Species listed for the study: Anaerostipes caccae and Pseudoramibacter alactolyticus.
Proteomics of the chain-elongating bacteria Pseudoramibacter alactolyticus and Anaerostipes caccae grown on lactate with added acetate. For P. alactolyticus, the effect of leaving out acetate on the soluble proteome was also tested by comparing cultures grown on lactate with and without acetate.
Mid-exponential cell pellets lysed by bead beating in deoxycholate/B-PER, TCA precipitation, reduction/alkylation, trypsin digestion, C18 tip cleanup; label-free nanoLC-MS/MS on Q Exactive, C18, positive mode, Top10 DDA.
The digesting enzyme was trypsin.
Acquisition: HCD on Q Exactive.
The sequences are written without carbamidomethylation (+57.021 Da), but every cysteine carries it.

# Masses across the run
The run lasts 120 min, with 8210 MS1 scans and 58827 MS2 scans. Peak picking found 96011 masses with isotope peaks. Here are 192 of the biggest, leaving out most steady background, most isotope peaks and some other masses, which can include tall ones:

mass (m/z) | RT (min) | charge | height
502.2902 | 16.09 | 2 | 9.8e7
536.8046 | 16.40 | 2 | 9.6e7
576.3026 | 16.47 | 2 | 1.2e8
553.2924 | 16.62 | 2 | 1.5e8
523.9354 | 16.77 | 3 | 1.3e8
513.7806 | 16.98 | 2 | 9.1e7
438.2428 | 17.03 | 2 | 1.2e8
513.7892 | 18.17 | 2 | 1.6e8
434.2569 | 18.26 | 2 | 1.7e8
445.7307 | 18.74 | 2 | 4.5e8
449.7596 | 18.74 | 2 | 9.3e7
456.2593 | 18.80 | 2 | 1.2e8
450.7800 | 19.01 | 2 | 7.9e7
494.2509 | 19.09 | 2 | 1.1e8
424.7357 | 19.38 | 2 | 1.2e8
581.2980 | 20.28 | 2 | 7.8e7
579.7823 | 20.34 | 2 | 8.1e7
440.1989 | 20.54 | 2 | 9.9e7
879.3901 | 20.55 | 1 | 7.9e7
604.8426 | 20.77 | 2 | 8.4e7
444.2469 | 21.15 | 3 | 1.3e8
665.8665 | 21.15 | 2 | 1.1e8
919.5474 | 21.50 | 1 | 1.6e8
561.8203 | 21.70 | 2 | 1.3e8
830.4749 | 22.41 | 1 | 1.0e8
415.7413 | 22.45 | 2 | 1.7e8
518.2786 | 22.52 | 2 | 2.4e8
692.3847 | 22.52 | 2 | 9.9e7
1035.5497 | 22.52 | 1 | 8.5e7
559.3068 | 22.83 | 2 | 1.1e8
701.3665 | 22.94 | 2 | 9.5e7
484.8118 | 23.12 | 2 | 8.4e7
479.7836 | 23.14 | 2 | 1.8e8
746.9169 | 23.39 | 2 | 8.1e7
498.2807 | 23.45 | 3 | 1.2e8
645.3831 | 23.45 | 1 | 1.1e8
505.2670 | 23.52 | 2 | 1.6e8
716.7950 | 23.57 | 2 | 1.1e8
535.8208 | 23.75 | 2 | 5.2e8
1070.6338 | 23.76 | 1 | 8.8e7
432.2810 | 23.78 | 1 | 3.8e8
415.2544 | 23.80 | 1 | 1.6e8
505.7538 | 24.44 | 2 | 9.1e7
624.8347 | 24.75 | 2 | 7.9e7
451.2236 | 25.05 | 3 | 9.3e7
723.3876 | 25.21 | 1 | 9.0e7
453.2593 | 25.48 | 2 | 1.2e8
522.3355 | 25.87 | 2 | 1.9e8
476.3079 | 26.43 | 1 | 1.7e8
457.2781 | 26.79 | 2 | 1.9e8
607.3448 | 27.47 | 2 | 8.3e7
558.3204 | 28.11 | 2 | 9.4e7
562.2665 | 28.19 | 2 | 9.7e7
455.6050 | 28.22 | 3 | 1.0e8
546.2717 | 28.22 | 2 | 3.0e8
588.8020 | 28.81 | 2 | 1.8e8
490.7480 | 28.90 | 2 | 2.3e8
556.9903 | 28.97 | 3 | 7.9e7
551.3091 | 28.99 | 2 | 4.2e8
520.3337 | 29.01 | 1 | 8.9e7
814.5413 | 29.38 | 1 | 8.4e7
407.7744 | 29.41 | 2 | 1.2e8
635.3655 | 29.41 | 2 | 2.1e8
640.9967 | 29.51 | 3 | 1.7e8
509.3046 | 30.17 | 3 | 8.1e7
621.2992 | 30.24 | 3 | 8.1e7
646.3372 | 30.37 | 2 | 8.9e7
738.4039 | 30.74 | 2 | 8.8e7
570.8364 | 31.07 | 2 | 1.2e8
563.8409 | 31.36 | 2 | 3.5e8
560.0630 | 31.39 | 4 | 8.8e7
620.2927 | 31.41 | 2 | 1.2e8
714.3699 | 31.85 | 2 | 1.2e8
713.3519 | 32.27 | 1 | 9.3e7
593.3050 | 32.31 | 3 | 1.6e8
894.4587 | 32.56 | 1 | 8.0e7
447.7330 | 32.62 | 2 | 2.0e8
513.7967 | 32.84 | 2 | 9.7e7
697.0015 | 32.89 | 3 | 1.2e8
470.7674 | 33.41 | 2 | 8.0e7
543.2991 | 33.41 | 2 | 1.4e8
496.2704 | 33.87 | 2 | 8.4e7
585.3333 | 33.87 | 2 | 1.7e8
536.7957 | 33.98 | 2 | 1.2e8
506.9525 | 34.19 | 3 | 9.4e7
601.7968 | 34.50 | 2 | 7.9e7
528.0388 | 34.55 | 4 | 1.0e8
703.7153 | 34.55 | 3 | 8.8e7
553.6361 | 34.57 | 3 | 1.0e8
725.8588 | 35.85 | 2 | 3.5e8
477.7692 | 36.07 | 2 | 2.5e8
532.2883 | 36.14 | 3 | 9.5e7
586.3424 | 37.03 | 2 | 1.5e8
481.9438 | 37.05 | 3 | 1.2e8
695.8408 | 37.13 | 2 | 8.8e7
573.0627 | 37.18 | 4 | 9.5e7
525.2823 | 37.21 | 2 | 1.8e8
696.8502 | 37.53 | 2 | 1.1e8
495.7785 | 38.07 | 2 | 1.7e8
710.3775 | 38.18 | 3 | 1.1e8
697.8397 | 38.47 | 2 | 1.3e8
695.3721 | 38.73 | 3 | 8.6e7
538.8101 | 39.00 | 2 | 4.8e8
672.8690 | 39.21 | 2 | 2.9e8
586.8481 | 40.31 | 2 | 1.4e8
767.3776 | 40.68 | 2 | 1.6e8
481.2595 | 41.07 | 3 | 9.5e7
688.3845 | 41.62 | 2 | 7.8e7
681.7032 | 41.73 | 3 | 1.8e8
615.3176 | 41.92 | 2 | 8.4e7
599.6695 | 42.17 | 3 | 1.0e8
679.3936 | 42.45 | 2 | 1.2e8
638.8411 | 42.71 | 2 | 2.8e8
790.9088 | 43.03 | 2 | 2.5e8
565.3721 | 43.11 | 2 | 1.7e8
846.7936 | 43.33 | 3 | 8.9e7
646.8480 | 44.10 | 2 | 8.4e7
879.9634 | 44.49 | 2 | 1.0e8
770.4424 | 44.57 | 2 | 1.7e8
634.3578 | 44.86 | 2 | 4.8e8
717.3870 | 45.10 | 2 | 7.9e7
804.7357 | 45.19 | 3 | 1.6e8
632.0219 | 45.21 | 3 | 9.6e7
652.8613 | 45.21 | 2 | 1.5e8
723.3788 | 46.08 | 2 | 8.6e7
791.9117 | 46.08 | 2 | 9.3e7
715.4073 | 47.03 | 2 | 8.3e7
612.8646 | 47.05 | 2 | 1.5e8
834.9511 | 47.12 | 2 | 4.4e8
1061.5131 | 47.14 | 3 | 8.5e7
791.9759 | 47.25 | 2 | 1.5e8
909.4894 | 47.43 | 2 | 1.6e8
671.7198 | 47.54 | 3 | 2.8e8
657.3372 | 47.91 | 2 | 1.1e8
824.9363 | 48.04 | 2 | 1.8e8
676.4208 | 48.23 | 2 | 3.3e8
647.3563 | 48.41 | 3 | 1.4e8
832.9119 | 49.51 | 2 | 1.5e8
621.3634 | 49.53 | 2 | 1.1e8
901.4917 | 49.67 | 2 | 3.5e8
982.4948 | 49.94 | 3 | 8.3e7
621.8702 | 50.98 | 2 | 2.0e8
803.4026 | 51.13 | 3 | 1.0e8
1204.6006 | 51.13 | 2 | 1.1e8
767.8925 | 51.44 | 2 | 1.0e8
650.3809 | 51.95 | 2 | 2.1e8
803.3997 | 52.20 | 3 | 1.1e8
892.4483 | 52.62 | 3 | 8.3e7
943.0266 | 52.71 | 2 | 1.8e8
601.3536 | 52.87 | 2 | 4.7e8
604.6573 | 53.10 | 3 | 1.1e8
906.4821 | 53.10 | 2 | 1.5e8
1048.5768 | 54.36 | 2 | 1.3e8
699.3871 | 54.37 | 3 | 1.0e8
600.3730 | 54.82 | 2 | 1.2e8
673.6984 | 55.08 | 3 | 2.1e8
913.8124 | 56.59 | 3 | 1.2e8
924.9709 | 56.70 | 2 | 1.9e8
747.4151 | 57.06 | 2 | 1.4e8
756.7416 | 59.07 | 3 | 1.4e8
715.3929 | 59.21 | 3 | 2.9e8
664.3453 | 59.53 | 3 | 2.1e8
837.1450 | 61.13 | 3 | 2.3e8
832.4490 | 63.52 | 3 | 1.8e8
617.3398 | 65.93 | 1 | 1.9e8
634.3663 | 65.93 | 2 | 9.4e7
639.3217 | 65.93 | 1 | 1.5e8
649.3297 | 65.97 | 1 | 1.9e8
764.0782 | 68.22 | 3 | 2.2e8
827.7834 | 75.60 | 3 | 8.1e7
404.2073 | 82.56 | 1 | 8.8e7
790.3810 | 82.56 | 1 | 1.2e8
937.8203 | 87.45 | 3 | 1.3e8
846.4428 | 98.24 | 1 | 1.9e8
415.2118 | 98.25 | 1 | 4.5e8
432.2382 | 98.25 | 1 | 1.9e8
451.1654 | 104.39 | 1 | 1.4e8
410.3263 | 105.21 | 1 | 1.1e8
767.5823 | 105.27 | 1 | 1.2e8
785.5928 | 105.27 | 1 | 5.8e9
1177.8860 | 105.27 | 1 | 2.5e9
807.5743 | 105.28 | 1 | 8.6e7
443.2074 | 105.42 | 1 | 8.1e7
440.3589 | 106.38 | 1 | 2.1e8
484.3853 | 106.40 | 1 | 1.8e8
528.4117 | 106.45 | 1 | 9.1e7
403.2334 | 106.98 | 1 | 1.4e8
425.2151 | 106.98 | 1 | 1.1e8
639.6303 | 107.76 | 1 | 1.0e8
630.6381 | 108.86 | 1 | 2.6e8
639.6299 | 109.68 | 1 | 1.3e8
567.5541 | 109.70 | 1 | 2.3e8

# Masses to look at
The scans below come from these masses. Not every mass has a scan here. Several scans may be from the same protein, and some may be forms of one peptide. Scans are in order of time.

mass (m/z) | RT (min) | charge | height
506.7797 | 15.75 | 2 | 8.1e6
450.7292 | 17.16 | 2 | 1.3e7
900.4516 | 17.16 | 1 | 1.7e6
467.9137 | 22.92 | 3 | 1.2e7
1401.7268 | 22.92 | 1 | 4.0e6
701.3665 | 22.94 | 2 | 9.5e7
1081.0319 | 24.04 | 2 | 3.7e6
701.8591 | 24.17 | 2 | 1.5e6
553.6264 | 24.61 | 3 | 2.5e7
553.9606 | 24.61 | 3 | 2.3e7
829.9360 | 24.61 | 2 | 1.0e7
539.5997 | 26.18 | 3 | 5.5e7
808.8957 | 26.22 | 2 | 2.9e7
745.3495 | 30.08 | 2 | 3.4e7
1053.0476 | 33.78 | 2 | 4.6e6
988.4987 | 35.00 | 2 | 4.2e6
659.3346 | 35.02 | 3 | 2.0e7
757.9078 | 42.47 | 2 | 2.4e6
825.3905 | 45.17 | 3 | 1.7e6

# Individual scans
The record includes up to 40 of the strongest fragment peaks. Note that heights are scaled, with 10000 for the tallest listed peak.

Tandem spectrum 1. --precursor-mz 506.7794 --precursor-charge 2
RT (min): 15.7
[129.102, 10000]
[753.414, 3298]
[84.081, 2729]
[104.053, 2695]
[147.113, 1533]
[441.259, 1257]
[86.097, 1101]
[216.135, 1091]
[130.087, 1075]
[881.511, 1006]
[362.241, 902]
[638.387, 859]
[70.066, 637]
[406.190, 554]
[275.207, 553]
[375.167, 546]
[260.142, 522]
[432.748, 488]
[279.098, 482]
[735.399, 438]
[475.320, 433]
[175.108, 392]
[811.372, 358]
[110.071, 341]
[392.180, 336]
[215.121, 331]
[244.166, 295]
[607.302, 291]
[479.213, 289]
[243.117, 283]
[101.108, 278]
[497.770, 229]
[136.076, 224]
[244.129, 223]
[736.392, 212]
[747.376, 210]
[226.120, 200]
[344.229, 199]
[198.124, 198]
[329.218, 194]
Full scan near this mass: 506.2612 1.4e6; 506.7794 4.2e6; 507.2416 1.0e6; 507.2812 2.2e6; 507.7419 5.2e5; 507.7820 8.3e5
Annotated peaks: 147.113 (y1), 275.207 (y2), 362.241 (y3), 475.320 (y4), 638.387 (y5), 753.414 (y6), 881.511 (y7), 441.259 (y7++), 260.142 (b2), 375.167 (b3), 129.102 (y1-H2O), 130.087 (y1-NH3), 344.229 (y3-H2O), 735.399 (y6-H2O), 736.392 (y6-NH3), 432.748 (y7-NH3++), 243.117 (b2-NH3), 497.770 (prec-H2O++), 198.124 (internal-SK-H2O), 216.135 (internal-SK), 244.129 (internal-KD), 279.098 (internal-DY), 329.218 (internal-LSK), 392.180 (internal-DYL), 479.213 (internal-DYLS), 84.081 (imm(K-NH3)), 86.097 (imm(L/I)), 101.108 (imm(K)), 104.053 (imm(M)), 136.076 (imm(Y))
Sequence: MKDYLSKK
ID confidence: 99%

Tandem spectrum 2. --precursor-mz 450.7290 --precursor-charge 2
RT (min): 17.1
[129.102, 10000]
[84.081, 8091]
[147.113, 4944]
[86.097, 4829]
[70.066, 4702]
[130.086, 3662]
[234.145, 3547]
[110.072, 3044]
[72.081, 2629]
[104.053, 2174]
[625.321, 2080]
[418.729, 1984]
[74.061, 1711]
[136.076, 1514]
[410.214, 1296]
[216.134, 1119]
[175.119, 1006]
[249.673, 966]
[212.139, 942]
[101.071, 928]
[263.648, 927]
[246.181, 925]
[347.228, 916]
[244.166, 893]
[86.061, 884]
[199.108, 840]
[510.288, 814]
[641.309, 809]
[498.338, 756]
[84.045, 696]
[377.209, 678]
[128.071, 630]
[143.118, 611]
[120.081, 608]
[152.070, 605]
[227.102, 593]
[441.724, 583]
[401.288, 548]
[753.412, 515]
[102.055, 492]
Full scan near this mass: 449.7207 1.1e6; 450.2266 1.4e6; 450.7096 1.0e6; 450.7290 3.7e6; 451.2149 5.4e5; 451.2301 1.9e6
Annotated peaks: 147.113 (y1), 234.145 (y2), 347.228 (y3), 510.288 (y4), 625.321 (y5), 753.412 (y6), 377.209 (y6++), 129.102 (y1-H2O), 130.086 (y1-NH3), 216.134 (y2-H2O), 212.139 (b2-CH4SO), 418.729 (prec-CH4SO++), 441.724 (prec-H2O++), 84.081 (imm(K-NH3)), 86.097 (imm(L/I)), 104.053 (imm(M)), 136.076 (imm(Y))
Sequence: M[+15.9949]KDYLSK
ID confidence: 99%

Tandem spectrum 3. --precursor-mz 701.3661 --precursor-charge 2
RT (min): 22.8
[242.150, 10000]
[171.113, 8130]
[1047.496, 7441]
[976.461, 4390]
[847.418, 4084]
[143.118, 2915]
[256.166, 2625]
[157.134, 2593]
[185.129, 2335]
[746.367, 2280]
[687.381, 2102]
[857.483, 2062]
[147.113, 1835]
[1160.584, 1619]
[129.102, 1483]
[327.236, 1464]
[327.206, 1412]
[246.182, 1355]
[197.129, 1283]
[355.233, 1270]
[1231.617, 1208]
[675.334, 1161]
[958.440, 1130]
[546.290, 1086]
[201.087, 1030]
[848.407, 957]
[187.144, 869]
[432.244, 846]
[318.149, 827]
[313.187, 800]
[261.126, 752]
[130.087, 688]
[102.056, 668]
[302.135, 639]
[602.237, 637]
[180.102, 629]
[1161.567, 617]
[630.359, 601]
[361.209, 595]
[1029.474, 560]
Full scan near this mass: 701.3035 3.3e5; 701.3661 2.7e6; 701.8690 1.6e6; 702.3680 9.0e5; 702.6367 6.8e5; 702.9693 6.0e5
Annotated peaks: 147.113 (y1), 246.182 (y2), 361.209 (y3), 432.244 (y4), 546.290 (y5), 675.334 (y6), 746.367 (y7), 847.418 (y8), 976.461 (y9), 1047.496 (y10), 1160.584 (y11), 1231.617 (y12), 171.113 (b2), 242.150 (b3), 355.233 (b4), 129.102 (y1-H2O), 130.087 (y1-NH3), 958.440 (y9-H2O), 1029.474 (y10-H2O), 143.118 (a2), 157.134 (internal-AL-CO), 185.129 (internal-AL), 201.087 (internal-AE), 256.166 (internal-AAL), 302.135 (internal-AET), 102.056 (imm(E))
Sequence: VAALAETAENADVK
ID confidence: 99%

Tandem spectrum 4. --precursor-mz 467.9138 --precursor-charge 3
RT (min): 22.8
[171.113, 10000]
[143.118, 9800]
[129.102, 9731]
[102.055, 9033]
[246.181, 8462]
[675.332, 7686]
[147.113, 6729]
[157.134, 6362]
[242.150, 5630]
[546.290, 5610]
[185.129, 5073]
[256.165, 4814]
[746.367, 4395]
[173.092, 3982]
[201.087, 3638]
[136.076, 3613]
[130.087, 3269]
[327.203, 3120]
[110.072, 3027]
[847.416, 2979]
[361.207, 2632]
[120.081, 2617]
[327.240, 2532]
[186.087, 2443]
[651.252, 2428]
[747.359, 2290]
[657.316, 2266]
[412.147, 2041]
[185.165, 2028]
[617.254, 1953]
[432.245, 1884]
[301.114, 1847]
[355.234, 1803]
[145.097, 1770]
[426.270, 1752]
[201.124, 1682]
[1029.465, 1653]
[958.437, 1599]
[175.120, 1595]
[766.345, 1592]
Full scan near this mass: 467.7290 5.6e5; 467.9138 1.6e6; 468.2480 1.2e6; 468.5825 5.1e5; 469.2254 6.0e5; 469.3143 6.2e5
Same neutral mass as scan 3, in a different charge state and at about the same time. Shared peaks include scan 3's y1, y2, y3, y4, y5, y6, y7 and y8.
Annotated peaks: 147.113 (y1), 246.181 (y2), 361.207 (y3), 432.245 (y4), 546.290 (y5), 675.332 (y6), 746.367 (y7), 847.416 (y8), 171.113 (b2), 242.150 (b3), 355.234 (b4), 426.270 (b5), 129.102 (y1-H2O), 130.087 (y1-NH3), 657.316 (y6-H2O), 143.118 (a2), 327.240 (a4), 145.097 (internal-TA-CO), 157.134 (internal-AL-CO), 173.092 (internal-TA), 185.129 (internal-AL), 186.087 (internal-NA), 201.087 (internal-AE), 256.165 (internal-AAL), 301.114 (internal-NAD), 327.203 (internal-AALA), 102.055 (imm(E))
Sequence: VAALAETAENADVK
ID confidence: 99%

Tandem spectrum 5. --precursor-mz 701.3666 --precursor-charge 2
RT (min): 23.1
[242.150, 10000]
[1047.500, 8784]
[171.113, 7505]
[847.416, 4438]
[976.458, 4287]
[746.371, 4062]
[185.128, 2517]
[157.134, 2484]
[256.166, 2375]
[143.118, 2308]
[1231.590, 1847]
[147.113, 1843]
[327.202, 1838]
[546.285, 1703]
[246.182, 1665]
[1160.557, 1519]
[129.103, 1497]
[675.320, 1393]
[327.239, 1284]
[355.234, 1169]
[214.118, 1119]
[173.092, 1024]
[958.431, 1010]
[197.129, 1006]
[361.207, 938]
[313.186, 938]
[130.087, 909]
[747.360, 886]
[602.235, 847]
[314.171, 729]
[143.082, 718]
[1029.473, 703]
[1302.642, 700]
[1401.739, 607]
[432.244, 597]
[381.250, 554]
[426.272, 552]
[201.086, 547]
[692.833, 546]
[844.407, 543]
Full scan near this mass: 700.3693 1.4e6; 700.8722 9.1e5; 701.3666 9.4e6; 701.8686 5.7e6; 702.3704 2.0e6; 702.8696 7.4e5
The same neutral mass as scan 4, at another charge and at about the same time. The peaks in common include that scan's y1, y2, y3, y4, y5, y6, y7 and y8.
Annotated peaks: 147.113 (y1), 246.182 (y2), 361.207 (y3), 432.244 (y4), 546.285 (y5), 675.320 (y6), 746.371 (y7), 847.416 (y8), 976.458 (y9), 1047.500 (y10), 1160.557 (y11), 1302.642 (y13), 171.113 (b2), 242.150 (b3), 355.234 (b4), 426.272 (b5), 129.103 (y1-H2O), 130.087 (y1-NH3), 958.431 (y9-H2O), 1029.473 (y10-H2O), 143.118 (a2), 327.239 (a4), 143.082 (internal-AA), 157.134 (internal-AL-CO), 173.092 (internal-TA), 185.128 (internal-AL), 201.086 (internal-AE), 256.166 (internal-AAL), 314.171 (internal-LAE), 327.202 (internal-AALA)
Sequence: VAALAETAENADVK
ID confidence: 99%

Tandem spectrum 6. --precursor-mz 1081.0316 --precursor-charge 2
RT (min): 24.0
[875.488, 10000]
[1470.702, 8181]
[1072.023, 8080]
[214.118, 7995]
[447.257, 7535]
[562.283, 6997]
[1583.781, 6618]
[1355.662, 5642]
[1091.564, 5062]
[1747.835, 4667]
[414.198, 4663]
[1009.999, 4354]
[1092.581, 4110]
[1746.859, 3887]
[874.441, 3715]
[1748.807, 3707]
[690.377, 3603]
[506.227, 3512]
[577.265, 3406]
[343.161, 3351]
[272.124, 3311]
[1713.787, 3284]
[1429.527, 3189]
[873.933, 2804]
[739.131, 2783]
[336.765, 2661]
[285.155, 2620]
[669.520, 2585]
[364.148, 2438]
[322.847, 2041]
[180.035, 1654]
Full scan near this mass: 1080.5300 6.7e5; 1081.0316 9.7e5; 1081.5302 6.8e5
Annotated peaks: 447.257 (y5), 562.283 (y6), 690.377 (y7), 875.488 (y9), 1091.564 (y11), 1355.662 (y13), 1583.781 (y15), 1746.859 (y16), 873.933 (y16++), 214.118 (b3), 285.155 (b4), 414.198 (b5), 577.265 (b6), 1470.702 (b14), 1713.787 (b16), 1072.023 (prec-NH3++), 272.124 (internal-AAE), 343.161 (internal-AAAE), 364.148 (internal-AEY), 874.441 (y16++ isotope)
Sequence: AAAAEYLDTYTDGKKN[+0.9840]GAATK via the M+1 peak
ID confidence: 85%

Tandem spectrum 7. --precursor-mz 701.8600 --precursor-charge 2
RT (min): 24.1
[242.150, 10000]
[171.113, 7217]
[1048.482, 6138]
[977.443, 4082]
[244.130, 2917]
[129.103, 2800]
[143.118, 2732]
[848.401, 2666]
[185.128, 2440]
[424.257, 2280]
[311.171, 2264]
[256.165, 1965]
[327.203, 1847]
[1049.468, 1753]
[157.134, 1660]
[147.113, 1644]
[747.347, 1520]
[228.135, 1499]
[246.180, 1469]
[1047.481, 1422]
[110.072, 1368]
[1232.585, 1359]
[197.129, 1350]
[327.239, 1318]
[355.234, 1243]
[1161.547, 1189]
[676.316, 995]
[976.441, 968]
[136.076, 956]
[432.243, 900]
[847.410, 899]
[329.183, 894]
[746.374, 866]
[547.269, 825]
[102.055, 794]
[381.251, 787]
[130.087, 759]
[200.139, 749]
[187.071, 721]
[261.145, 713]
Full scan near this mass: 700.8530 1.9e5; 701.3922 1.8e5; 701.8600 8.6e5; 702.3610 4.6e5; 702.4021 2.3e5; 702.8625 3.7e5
Relative to scan 4, the neutral mass is about 0.99 Da heavier. Shared peaks include scan 4's b2, b3, b4, y1, y2 and y4. Shifted by that mass: scan 4's y5 to 547.269, y6 to 676.316, y7 to 747.347, y8 to 848.401.
Annotated peaks: 147.113 (y1), 246.180 (y2), 432.243 (y4), 547.269 (y5), 676.316 (y6), 747.347 (y7), 848.401 (y8), 977.443 (y9), 1048.482 (y10), 1161.547 (y11), 1232.585 (y12), 171.113 (b2), 242.150 (b3), 355.234 (b4), 129.103 (y1-H2O), 130.087 (y1-NH3), 143.118 (a2), 327.239 (a4), 157.134 (internal-AL-CO), 185.128 (internal-AL), 187.071 (internal-N[+0.9840]A), 256.165 (internal-AAL), 327.203 (internal-AALA), 102.055 (imm(E))
Sequence: VAALAETAEN[+0.9840]ADVK
ID confidence: 99%

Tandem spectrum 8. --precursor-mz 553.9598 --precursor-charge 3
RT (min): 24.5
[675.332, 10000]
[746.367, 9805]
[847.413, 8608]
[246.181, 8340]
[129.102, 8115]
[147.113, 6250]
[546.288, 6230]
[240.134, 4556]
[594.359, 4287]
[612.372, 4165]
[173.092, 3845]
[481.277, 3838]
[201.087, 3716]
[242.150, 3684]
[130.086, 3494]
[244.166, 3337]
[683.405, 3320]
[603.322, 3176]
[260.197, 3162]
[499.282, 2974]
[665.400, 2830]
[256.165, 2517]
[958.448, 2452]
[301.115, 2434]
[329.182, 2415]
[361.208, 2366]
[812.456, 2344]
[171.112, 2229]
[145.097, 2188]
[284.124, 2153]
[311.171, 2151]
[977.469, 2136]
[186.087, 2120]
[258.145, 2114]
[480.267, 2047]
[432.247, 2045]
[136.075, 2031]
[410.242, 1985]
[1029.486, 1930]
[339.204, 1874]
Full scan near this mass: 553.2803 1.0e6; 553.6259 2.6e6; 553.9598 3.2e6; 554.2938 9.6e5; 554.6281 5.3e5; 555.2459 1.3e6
Annotated peaks: 147.113 (y1), 246.181 (y2), 361.208 (y3), 432.247 (y4), 546.288 (y5), 675.332 (y6), 746.367 (y7), 847.413 (y8), 258.145 (b2), 499.282 (b5), 612.372 (b6), 683.405 (b7), 812.456 (b8), 129.102 (y1-H2O), 130.086 (y1-NH3), 958.448 (y9-H2O), 1029.486 (y10-H2O), 240.134 (b2-H2O), 339.204 (b3-H2O), 410.242 (b4-H2O), 481.277 (b5-H2O), 594.359 (b6-H2O), 665.400 (b7-H2O), 145.097 (internal-TA-CO), 171.112 (internal-VA), 173.092 (internal-TA), 186.087 (internal-NA), 201.087 (internal-AE), 242.150 (internal-VAA), 256.165 (internal-AAL), 301.115 (internal-NAD)
Sequence: EKVAALAETAENADVK via the M+1 peak
ID confidence: 99%

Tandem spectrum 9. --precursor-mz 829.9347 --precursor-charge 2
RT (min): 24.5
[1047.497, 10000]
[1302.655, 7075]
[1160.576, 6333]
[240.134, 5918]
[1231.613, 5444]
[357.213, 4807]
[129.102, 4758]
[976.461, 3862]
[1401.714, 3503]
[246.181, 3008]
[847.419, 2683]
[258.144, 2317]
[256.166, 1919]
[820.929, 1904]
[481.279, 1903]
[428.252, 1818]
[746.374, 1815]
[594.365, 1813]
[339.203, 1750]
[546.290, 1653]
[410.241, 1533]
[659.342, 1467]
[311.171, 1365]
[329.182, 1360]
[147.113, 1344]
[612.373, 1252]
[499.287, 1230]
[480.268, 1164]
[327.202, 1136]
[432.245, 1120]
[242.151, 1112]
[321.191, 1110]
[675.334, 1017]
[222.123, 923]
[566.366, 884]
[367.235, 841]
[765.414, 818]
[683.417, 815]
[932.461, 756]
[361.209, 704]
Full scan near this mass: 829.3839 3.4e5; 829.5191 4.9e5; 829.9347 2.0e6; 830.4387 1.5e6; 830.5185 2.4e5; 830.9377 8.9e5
Relative to scan 4, the neutral mass is about 257.14 Da heavier. The peaks in common include that scan's y1, y2, y3, y4, y5, y6, y7 and y8. Shifted by that mass: that scan's b2 to 428.252 (b4 here), b3 to 499.287 (b5 here), b4 to 612.373 (b6 here), b5 to 683.417 (b7 here).
Annotated peaks: 147.113 (y1), 246.181 (y2), 361.209 (y3), 432.245 (y4), 546.290 (y5), 675.334 (y6), 746.374 (y7), 847.419 (y8), 976.461 (y9), 1047.497 (y10), 1160.576 (y11), 1231.613 (y12), 1302.655 (y13), 1401.714 (y14), 765.414 (y15++), 258.144 (b2), 357.213 (b3), 428.252 (b4), 499.287 (b5), 612.373 (b6), 683.417 (b7), 129.102 (y1-H2O), 240.134 (b2-H2O), 339.203 (b3-H2O), 410.241 (b4-H2O), 481.279 (b5-H2O), 594.365 (b6-H2O), 820.929 (prec-H2O++), 242.151 (internal-VAA), 256.166 (internal-AAL), 327.202 (internal-AALA)
Sequence: EKVAALAETAENADVK
ID confidence: 99%

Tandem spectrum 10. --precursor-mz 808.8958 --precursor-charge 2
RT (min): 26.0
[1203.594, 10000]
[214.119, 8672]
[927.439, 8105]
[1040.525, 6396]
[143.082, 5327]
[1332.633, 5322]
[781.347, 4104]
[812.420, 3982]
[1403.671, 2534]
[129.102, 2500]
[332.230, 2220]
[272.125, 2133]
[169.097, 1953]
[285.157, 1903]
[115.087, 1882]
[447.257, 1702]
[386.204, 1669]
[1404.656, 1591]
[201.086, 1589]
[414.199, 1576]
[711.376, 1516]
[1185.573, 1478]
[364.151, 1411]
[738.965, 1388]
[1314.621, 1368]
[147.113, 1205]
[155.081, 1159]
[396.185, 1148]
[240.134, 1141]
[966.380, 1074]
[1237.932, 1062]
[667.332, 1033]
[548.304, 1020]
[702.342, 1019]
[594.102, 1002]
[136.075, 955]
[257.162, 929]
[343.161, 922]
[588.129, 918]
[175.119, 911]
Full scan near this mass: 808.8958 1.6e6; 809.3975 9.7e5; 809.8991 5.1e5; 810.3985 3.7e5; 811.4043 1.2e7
Annotated peaks: 147.113 (y1), 332.230 (y3), 447.257 (y4), 548.304 (y5), 812.420 (y7), 927.439 (y8), 1040.525 (y9), 1203.594 (y10), 1332.633 (y11), 1403.671 (y12), 702.342 (y12++), 143.082 (b2), 214.119 (b3), 285.157 (b4), 414.199 (b5), 129.102 (y1-H2O), 1185.573 (y10-H2O), 1314.621 (y11-H2O), 396.185 (b5-H2O), 115.087 (a2), 257.162 (a4), 386.204 (a5), 201.086 (internal-AE), 272.125 (internal-AAE), 343.161 (internal-AAAE), 364.151 (internal-AEY), 136.075 (imm(Y))
Sequence: AAAAEYLDTYTDGKK
ID confidence: 99%

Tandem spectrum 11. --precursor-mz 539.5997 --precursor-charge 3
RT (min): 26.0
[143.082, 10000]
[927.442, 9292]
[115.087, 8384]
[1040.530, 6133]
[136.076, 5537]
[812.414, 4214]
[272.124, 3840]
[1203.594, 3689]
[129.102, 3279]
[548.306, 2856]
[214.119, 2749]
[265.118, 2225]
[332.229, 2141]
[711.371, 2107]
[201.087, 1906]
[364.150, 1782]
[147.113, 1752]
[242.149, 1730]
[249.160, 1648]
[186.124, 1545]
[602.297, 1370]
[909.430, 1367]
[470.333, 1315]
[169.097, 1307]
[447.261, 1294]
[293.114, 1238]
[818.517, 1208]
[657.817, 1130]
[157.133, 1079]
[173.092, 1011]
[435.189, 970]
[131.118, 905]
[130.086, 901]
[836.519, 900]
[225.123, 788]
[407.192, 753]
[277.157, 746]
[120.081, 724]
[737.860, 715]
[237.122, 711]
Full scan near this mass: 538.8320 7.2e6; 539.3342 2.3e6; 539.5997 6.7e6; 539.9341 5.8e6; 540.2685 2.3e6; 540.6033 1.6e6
The same neutral mass as scan 10, at another charge and at about the same time. The peaks in common include scan 10's y1, y3, y4, y5, y7, y8, y9 and y10.
Annotated peaks: 147.113 (y1), 332.229 (y3), 447.261 (y4), 548.306 (y5), 711.371 (y6), 812.414 (y7), 927.442 (y8), 1040.530 (y9), 1203.594 (y10), 602.297 (y10++), 737.860 (y13++), 143.082 (b2), 214.119 (b3), 129.102 (y1-H2O), 130.086 (y1-NH3), 909.430 (y8-H2O), 657.817 (y11-H2O++), 115.087 (a2), 186.124 (a3), 173.092 (internal-AE-CO), 201.087 (internal-AE), 237.122 (internal-TY-CO), 249.160 (internal-YL-CO), 265.118 (internal-TY), 272.124 (internal-AAE), 277.157 (internal-YL), 293.114 (internal-EY), 364.150 (internal-AEY), 435.189 (internal-AAEY), 136.076 (imm(Y))
Sequence: AAAAEYLDTYTDGKK
ID confidence: 99%

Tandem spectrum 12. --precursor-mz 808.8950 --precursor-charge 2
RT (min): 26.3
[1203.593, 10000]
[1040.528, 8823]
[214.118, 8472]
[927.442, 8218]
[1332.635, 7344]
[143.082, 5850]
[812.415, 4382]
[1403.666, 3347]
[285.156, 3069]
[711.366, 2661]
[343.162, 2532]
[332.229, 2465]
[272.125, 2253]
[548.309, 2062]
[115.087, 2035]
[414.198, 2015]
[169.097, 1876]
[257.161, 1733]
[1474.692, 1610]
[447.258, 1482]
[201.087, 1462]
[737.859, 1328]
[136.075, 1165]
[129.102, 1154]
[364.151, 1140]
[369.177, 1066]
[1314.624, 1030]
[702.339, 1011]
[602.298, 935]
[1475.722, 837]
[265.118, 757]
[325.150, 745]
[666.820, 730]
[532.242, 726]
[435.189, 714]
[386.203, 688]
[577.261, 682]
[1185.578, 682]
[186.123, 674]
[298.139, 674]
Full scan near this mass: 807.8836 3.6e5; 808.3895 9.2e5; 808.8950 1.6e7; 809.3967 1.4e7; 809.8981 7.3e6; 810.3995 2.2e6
Same precursor as scan 10 and at about the same time. Shared peaks include scan 10's y5, y7, y8, y9, y10, y11, y12 and y12++.
Annotated peaks: 332.229 (y3), 447.258 (y4), 548.309 (y5), 711.366 (y6), 812.415 (y7), 927.442 (y8), 1040.528 (y9), 1203.593 (y10), 602.298 (y10++), 1332.635 (y11), 666.820 (y11++), 1403.666 (y12), 702.339 (y12++), 1474.692 (y13), 737.859 (y13++), 143.082 (b2), 214.118 (b3), 285.156 (b4), 414.198 (b5), 577.261 (b6), 129.102 (y1-H2O), 1185.578 (y10-H2O), 1314.624 (y11-H2O), 115.087 (a2), 186.123 (a3), 257.161 (a4), 386.203 (a5), 201.087 (internal-AE), 265.118 (internal-TY), 272.125 (internal-AAE), 343.162 (internal-AAAE), 364.151 (internal-AEY), 435.189 (internal-AAEY), 136.075 (imm(Y))
Sequence: AAAAEYLDTYTDGKK
ID confidence: 99%

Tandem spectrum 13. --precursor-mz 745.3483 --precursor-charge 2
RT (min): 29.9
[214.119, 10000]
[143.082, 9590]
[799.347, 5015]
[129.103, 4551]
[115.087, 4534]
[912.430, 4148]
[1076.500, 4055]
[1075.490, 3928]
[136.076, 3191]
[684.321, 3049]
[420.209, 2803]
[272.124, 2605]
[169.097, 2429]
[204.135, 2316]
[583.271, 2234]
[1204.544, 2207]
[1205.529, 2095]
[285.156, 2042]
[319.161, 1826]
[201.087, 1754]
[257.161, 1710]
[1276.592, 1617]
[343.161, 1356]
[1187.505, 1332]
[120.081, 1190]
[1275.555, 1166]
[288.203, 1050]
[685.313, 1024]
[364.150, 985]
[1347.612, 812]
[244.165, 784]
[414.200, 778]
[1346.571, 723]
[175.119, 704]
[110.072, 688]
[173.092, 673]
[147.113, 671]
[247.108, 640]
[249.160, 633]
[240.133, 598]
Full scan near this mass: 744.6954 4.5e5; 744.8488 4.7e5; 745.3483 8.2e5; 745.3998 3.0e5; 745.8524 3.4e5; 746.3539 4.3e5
Annotated peaks: 147.113 (y1), 204.135 (y2), 319.161 (y3), 420.209 (y4), 583.271 (y5), 684.321 (y6), 799.347 (y7), 912.430 (y8), 1075.490 (y9), 1204.544 (y10), 143.082 (b2), 214.119 (b3), 285.156 (b4), 414.200 (b5), 129.103 (y1-H2O), 1187.505 (y10-NH3), 115.087 (a2), 257.161 (a4), 173.092 (internal-AE-CO), 201.087 (internal-AE), 272.124 (internal-AAE), 343.161 (internal-AAAE), 364.150 (internal-AEY), 136.076 (imm(Y)), 1076.500 (y9 isotope)
Sequence: AAAAEYLDTYTDGK via the M+1 peak
ID confidence: 99%

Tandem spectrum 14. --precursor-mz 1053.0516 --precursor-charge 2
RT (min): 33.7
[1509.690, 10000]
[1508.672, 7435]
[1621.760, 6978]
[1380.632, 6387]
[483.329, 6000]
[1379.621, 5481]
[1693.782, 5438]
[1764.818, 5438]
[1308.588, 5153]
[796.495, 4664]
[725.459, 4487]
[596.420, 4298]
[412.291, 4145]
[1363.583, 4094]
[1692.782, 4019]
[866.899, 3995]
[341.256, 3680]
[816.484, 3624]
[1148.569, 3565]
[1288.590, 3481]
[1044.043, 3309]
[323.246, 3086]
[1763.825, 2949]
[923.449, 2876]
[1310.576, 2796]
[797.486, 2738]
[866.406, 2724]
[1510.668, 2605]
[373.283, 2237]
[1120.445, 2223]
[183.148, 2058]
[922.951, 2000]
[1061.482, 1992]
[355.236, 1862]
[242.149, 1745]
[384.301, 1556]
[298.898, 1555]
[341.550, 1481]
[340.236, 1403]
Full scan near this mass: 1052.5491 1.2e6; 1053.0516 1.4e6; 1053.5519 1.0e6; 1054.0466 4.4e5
Annotated peaks: 373.283 (y3), 816.484 (y7), 1148.569 (y10), 1308.588 (y11), 1379.621 (y12), 1508.672 (y13), 1621.760 (y14), 1692.782 (y15), 1763.825 (y16), 341.256 (b3), 412.291 (b4), 483.329 (b5), 596.420 (b6), 725.459 (b7), 796.495 (b8), 1288.590 (b12), 866.406 (b16++), 922.951 (b17++), 923.449 (y17-NH3++), 323.246 (b3-H2O), 1044.043 (prec-NH3++), 242.149 (internal-VAA), 355.236 (internal-LVAA), 1380.632 (y12 isotope), 1693.782 (y15 isotope), 1764.818 (y16 isotope)
Sequence: KLVAALEACGCDEGKEILK via the M+1 peak
ID confidence: 99%

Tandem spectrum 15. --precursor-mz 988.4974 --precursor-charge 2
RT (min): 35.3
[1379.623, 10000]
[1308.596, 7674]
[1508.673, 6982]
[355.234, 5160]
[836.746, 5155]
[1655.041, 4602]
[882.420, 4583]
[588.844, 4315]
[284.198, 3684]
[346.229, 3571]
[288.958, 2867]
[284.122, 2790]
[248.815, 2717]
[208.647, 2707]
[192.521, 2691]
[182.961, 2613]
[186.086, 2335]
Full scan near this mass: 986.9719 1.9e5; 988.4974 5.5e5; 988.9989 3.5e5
Annotated peaks: 1308.596 (y11), 1379.623 (y12), 1508.673 (y13), 882.420 (y16++), 284.198 (b3), 355.234 (b4)
Sequence: LVAALEACGCDEGKEILK
ID confidence: 90%

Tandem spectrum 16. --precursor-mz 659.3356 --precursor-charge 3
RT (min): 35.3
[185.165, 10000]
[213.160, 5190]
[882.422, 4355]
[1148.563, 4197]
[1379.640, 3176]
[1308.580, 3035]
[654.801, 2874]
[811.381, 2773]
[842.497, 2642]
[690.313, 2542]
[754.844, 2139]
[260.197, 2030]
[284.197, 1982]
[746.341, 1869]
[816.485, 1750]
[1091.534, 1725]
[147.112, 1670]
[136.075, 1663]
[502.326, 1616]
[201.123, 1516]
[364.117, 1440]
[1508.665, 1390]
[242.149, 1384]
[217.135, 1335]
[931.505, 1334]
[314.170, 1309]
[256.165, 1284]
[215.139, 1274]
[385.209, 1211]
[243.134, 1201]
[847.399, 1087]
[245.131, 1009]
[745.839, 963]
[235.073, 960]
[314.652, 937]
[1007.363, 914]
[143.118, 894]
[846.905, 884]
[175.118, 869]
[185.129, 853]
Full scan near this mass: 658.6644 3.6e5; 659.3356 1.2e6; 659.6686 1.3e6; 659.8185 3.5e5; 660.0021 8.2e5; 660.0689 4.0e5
The same neutral mass as scan 15, in a different charge state and at about the same time. The peaks in common include scan 15's b3, y11, y12, y13 and y16++.
Annotated peaks: 147.112 (y1), 260.197 (y2), 502.326 (y4), 816.485 (y7), 931.505 (y8), 1091.534 (y9), 1148.563 (y10), 1308.580 (y11), 654.801 (y11++), 1379.640 (y12), 690.313 (y12++), 1508.665 (y13), 754.844 (y13++), 811.381 (y14++), 846.905 (y15++), 882.422 (y16++), 213.160 (b2), 284.197 (b3), 745.839 (y13-H2O++), 746.341 (y13-NH3++), 185.165 (a2), 185.129 (internal-AL), 215.139 (internal-LE-CO), 242.149 (internal-VAA), 243.134 (internal-LE), 256.165 (internal-AAL), 314.170 (internal-ALE), 385.209 (internal-AALE), 847.399 (y15++ isotope)
Sequence: LVAALEACGCDEGKEILK
ID confidence: 99%

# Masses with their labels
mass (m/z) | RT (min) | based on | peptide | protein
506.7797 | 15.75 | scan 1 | MKDYLSKK | nifJ
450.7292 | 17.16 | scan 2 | M[+15.9949]KDYLSK | nifJ
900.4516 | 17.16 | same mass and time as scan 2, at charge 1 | M[+15.9949]KDYLSK | nifJ
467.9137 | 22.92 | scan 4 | VAALAETAENADVK | nifJ
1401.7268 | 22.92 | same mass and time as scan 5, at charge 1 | VAALAETAENADVK | nifJ
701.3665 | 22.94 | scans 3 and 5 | VAALAETAENADVK | nifJ
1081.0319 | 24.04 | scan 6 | AAAAEYLDTYTDGKKN[+0.9840]GAATK via the M+1 peak | nifJ
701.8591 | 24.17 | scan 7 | VAALAETAEN[+0.9840]ADVK | nifJ
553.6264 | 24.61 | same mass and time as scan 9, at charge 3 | EKVAALAETAENADVK | nifJ
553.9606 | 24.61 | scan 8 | EKVAALAETAENADVK via the M+1 peak | nifJ
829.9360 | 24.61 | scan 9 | EKVAALAETAENADVK | nifJ
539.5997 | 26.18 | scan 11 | AAAAEYLDTYTDGKK | nifJ
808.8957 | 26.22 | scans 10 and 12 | AAAAEYLDTYTDGKK | nifJ
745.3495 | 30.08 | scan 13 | AAAAEYLDTYTDGK via the M+1 peak | nifJ
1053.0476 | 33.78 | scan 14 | KLVAALEACGCDEGKEILK via the M+1 peak | nifJ
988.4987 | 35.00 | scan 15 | LVAALEACGCDEGKEILK | nifJ
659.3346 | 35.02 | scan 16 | LVAALEACGCDEGKEILK | nifJ
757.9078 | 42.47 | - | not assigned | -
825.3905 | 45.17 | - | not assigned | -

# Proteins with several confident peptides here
- Scans 1, 2, 3, 4, 5, 6, 7, 8, 9, 10, 11, 12, 13, 14, 15 and 16: 9 peptides of Pyruvate:ferredoxin oxidoreductase (nifJ, B0MBA7, Anaerostipes caccae). These scans cover residues 897-960 of its 1174 residues.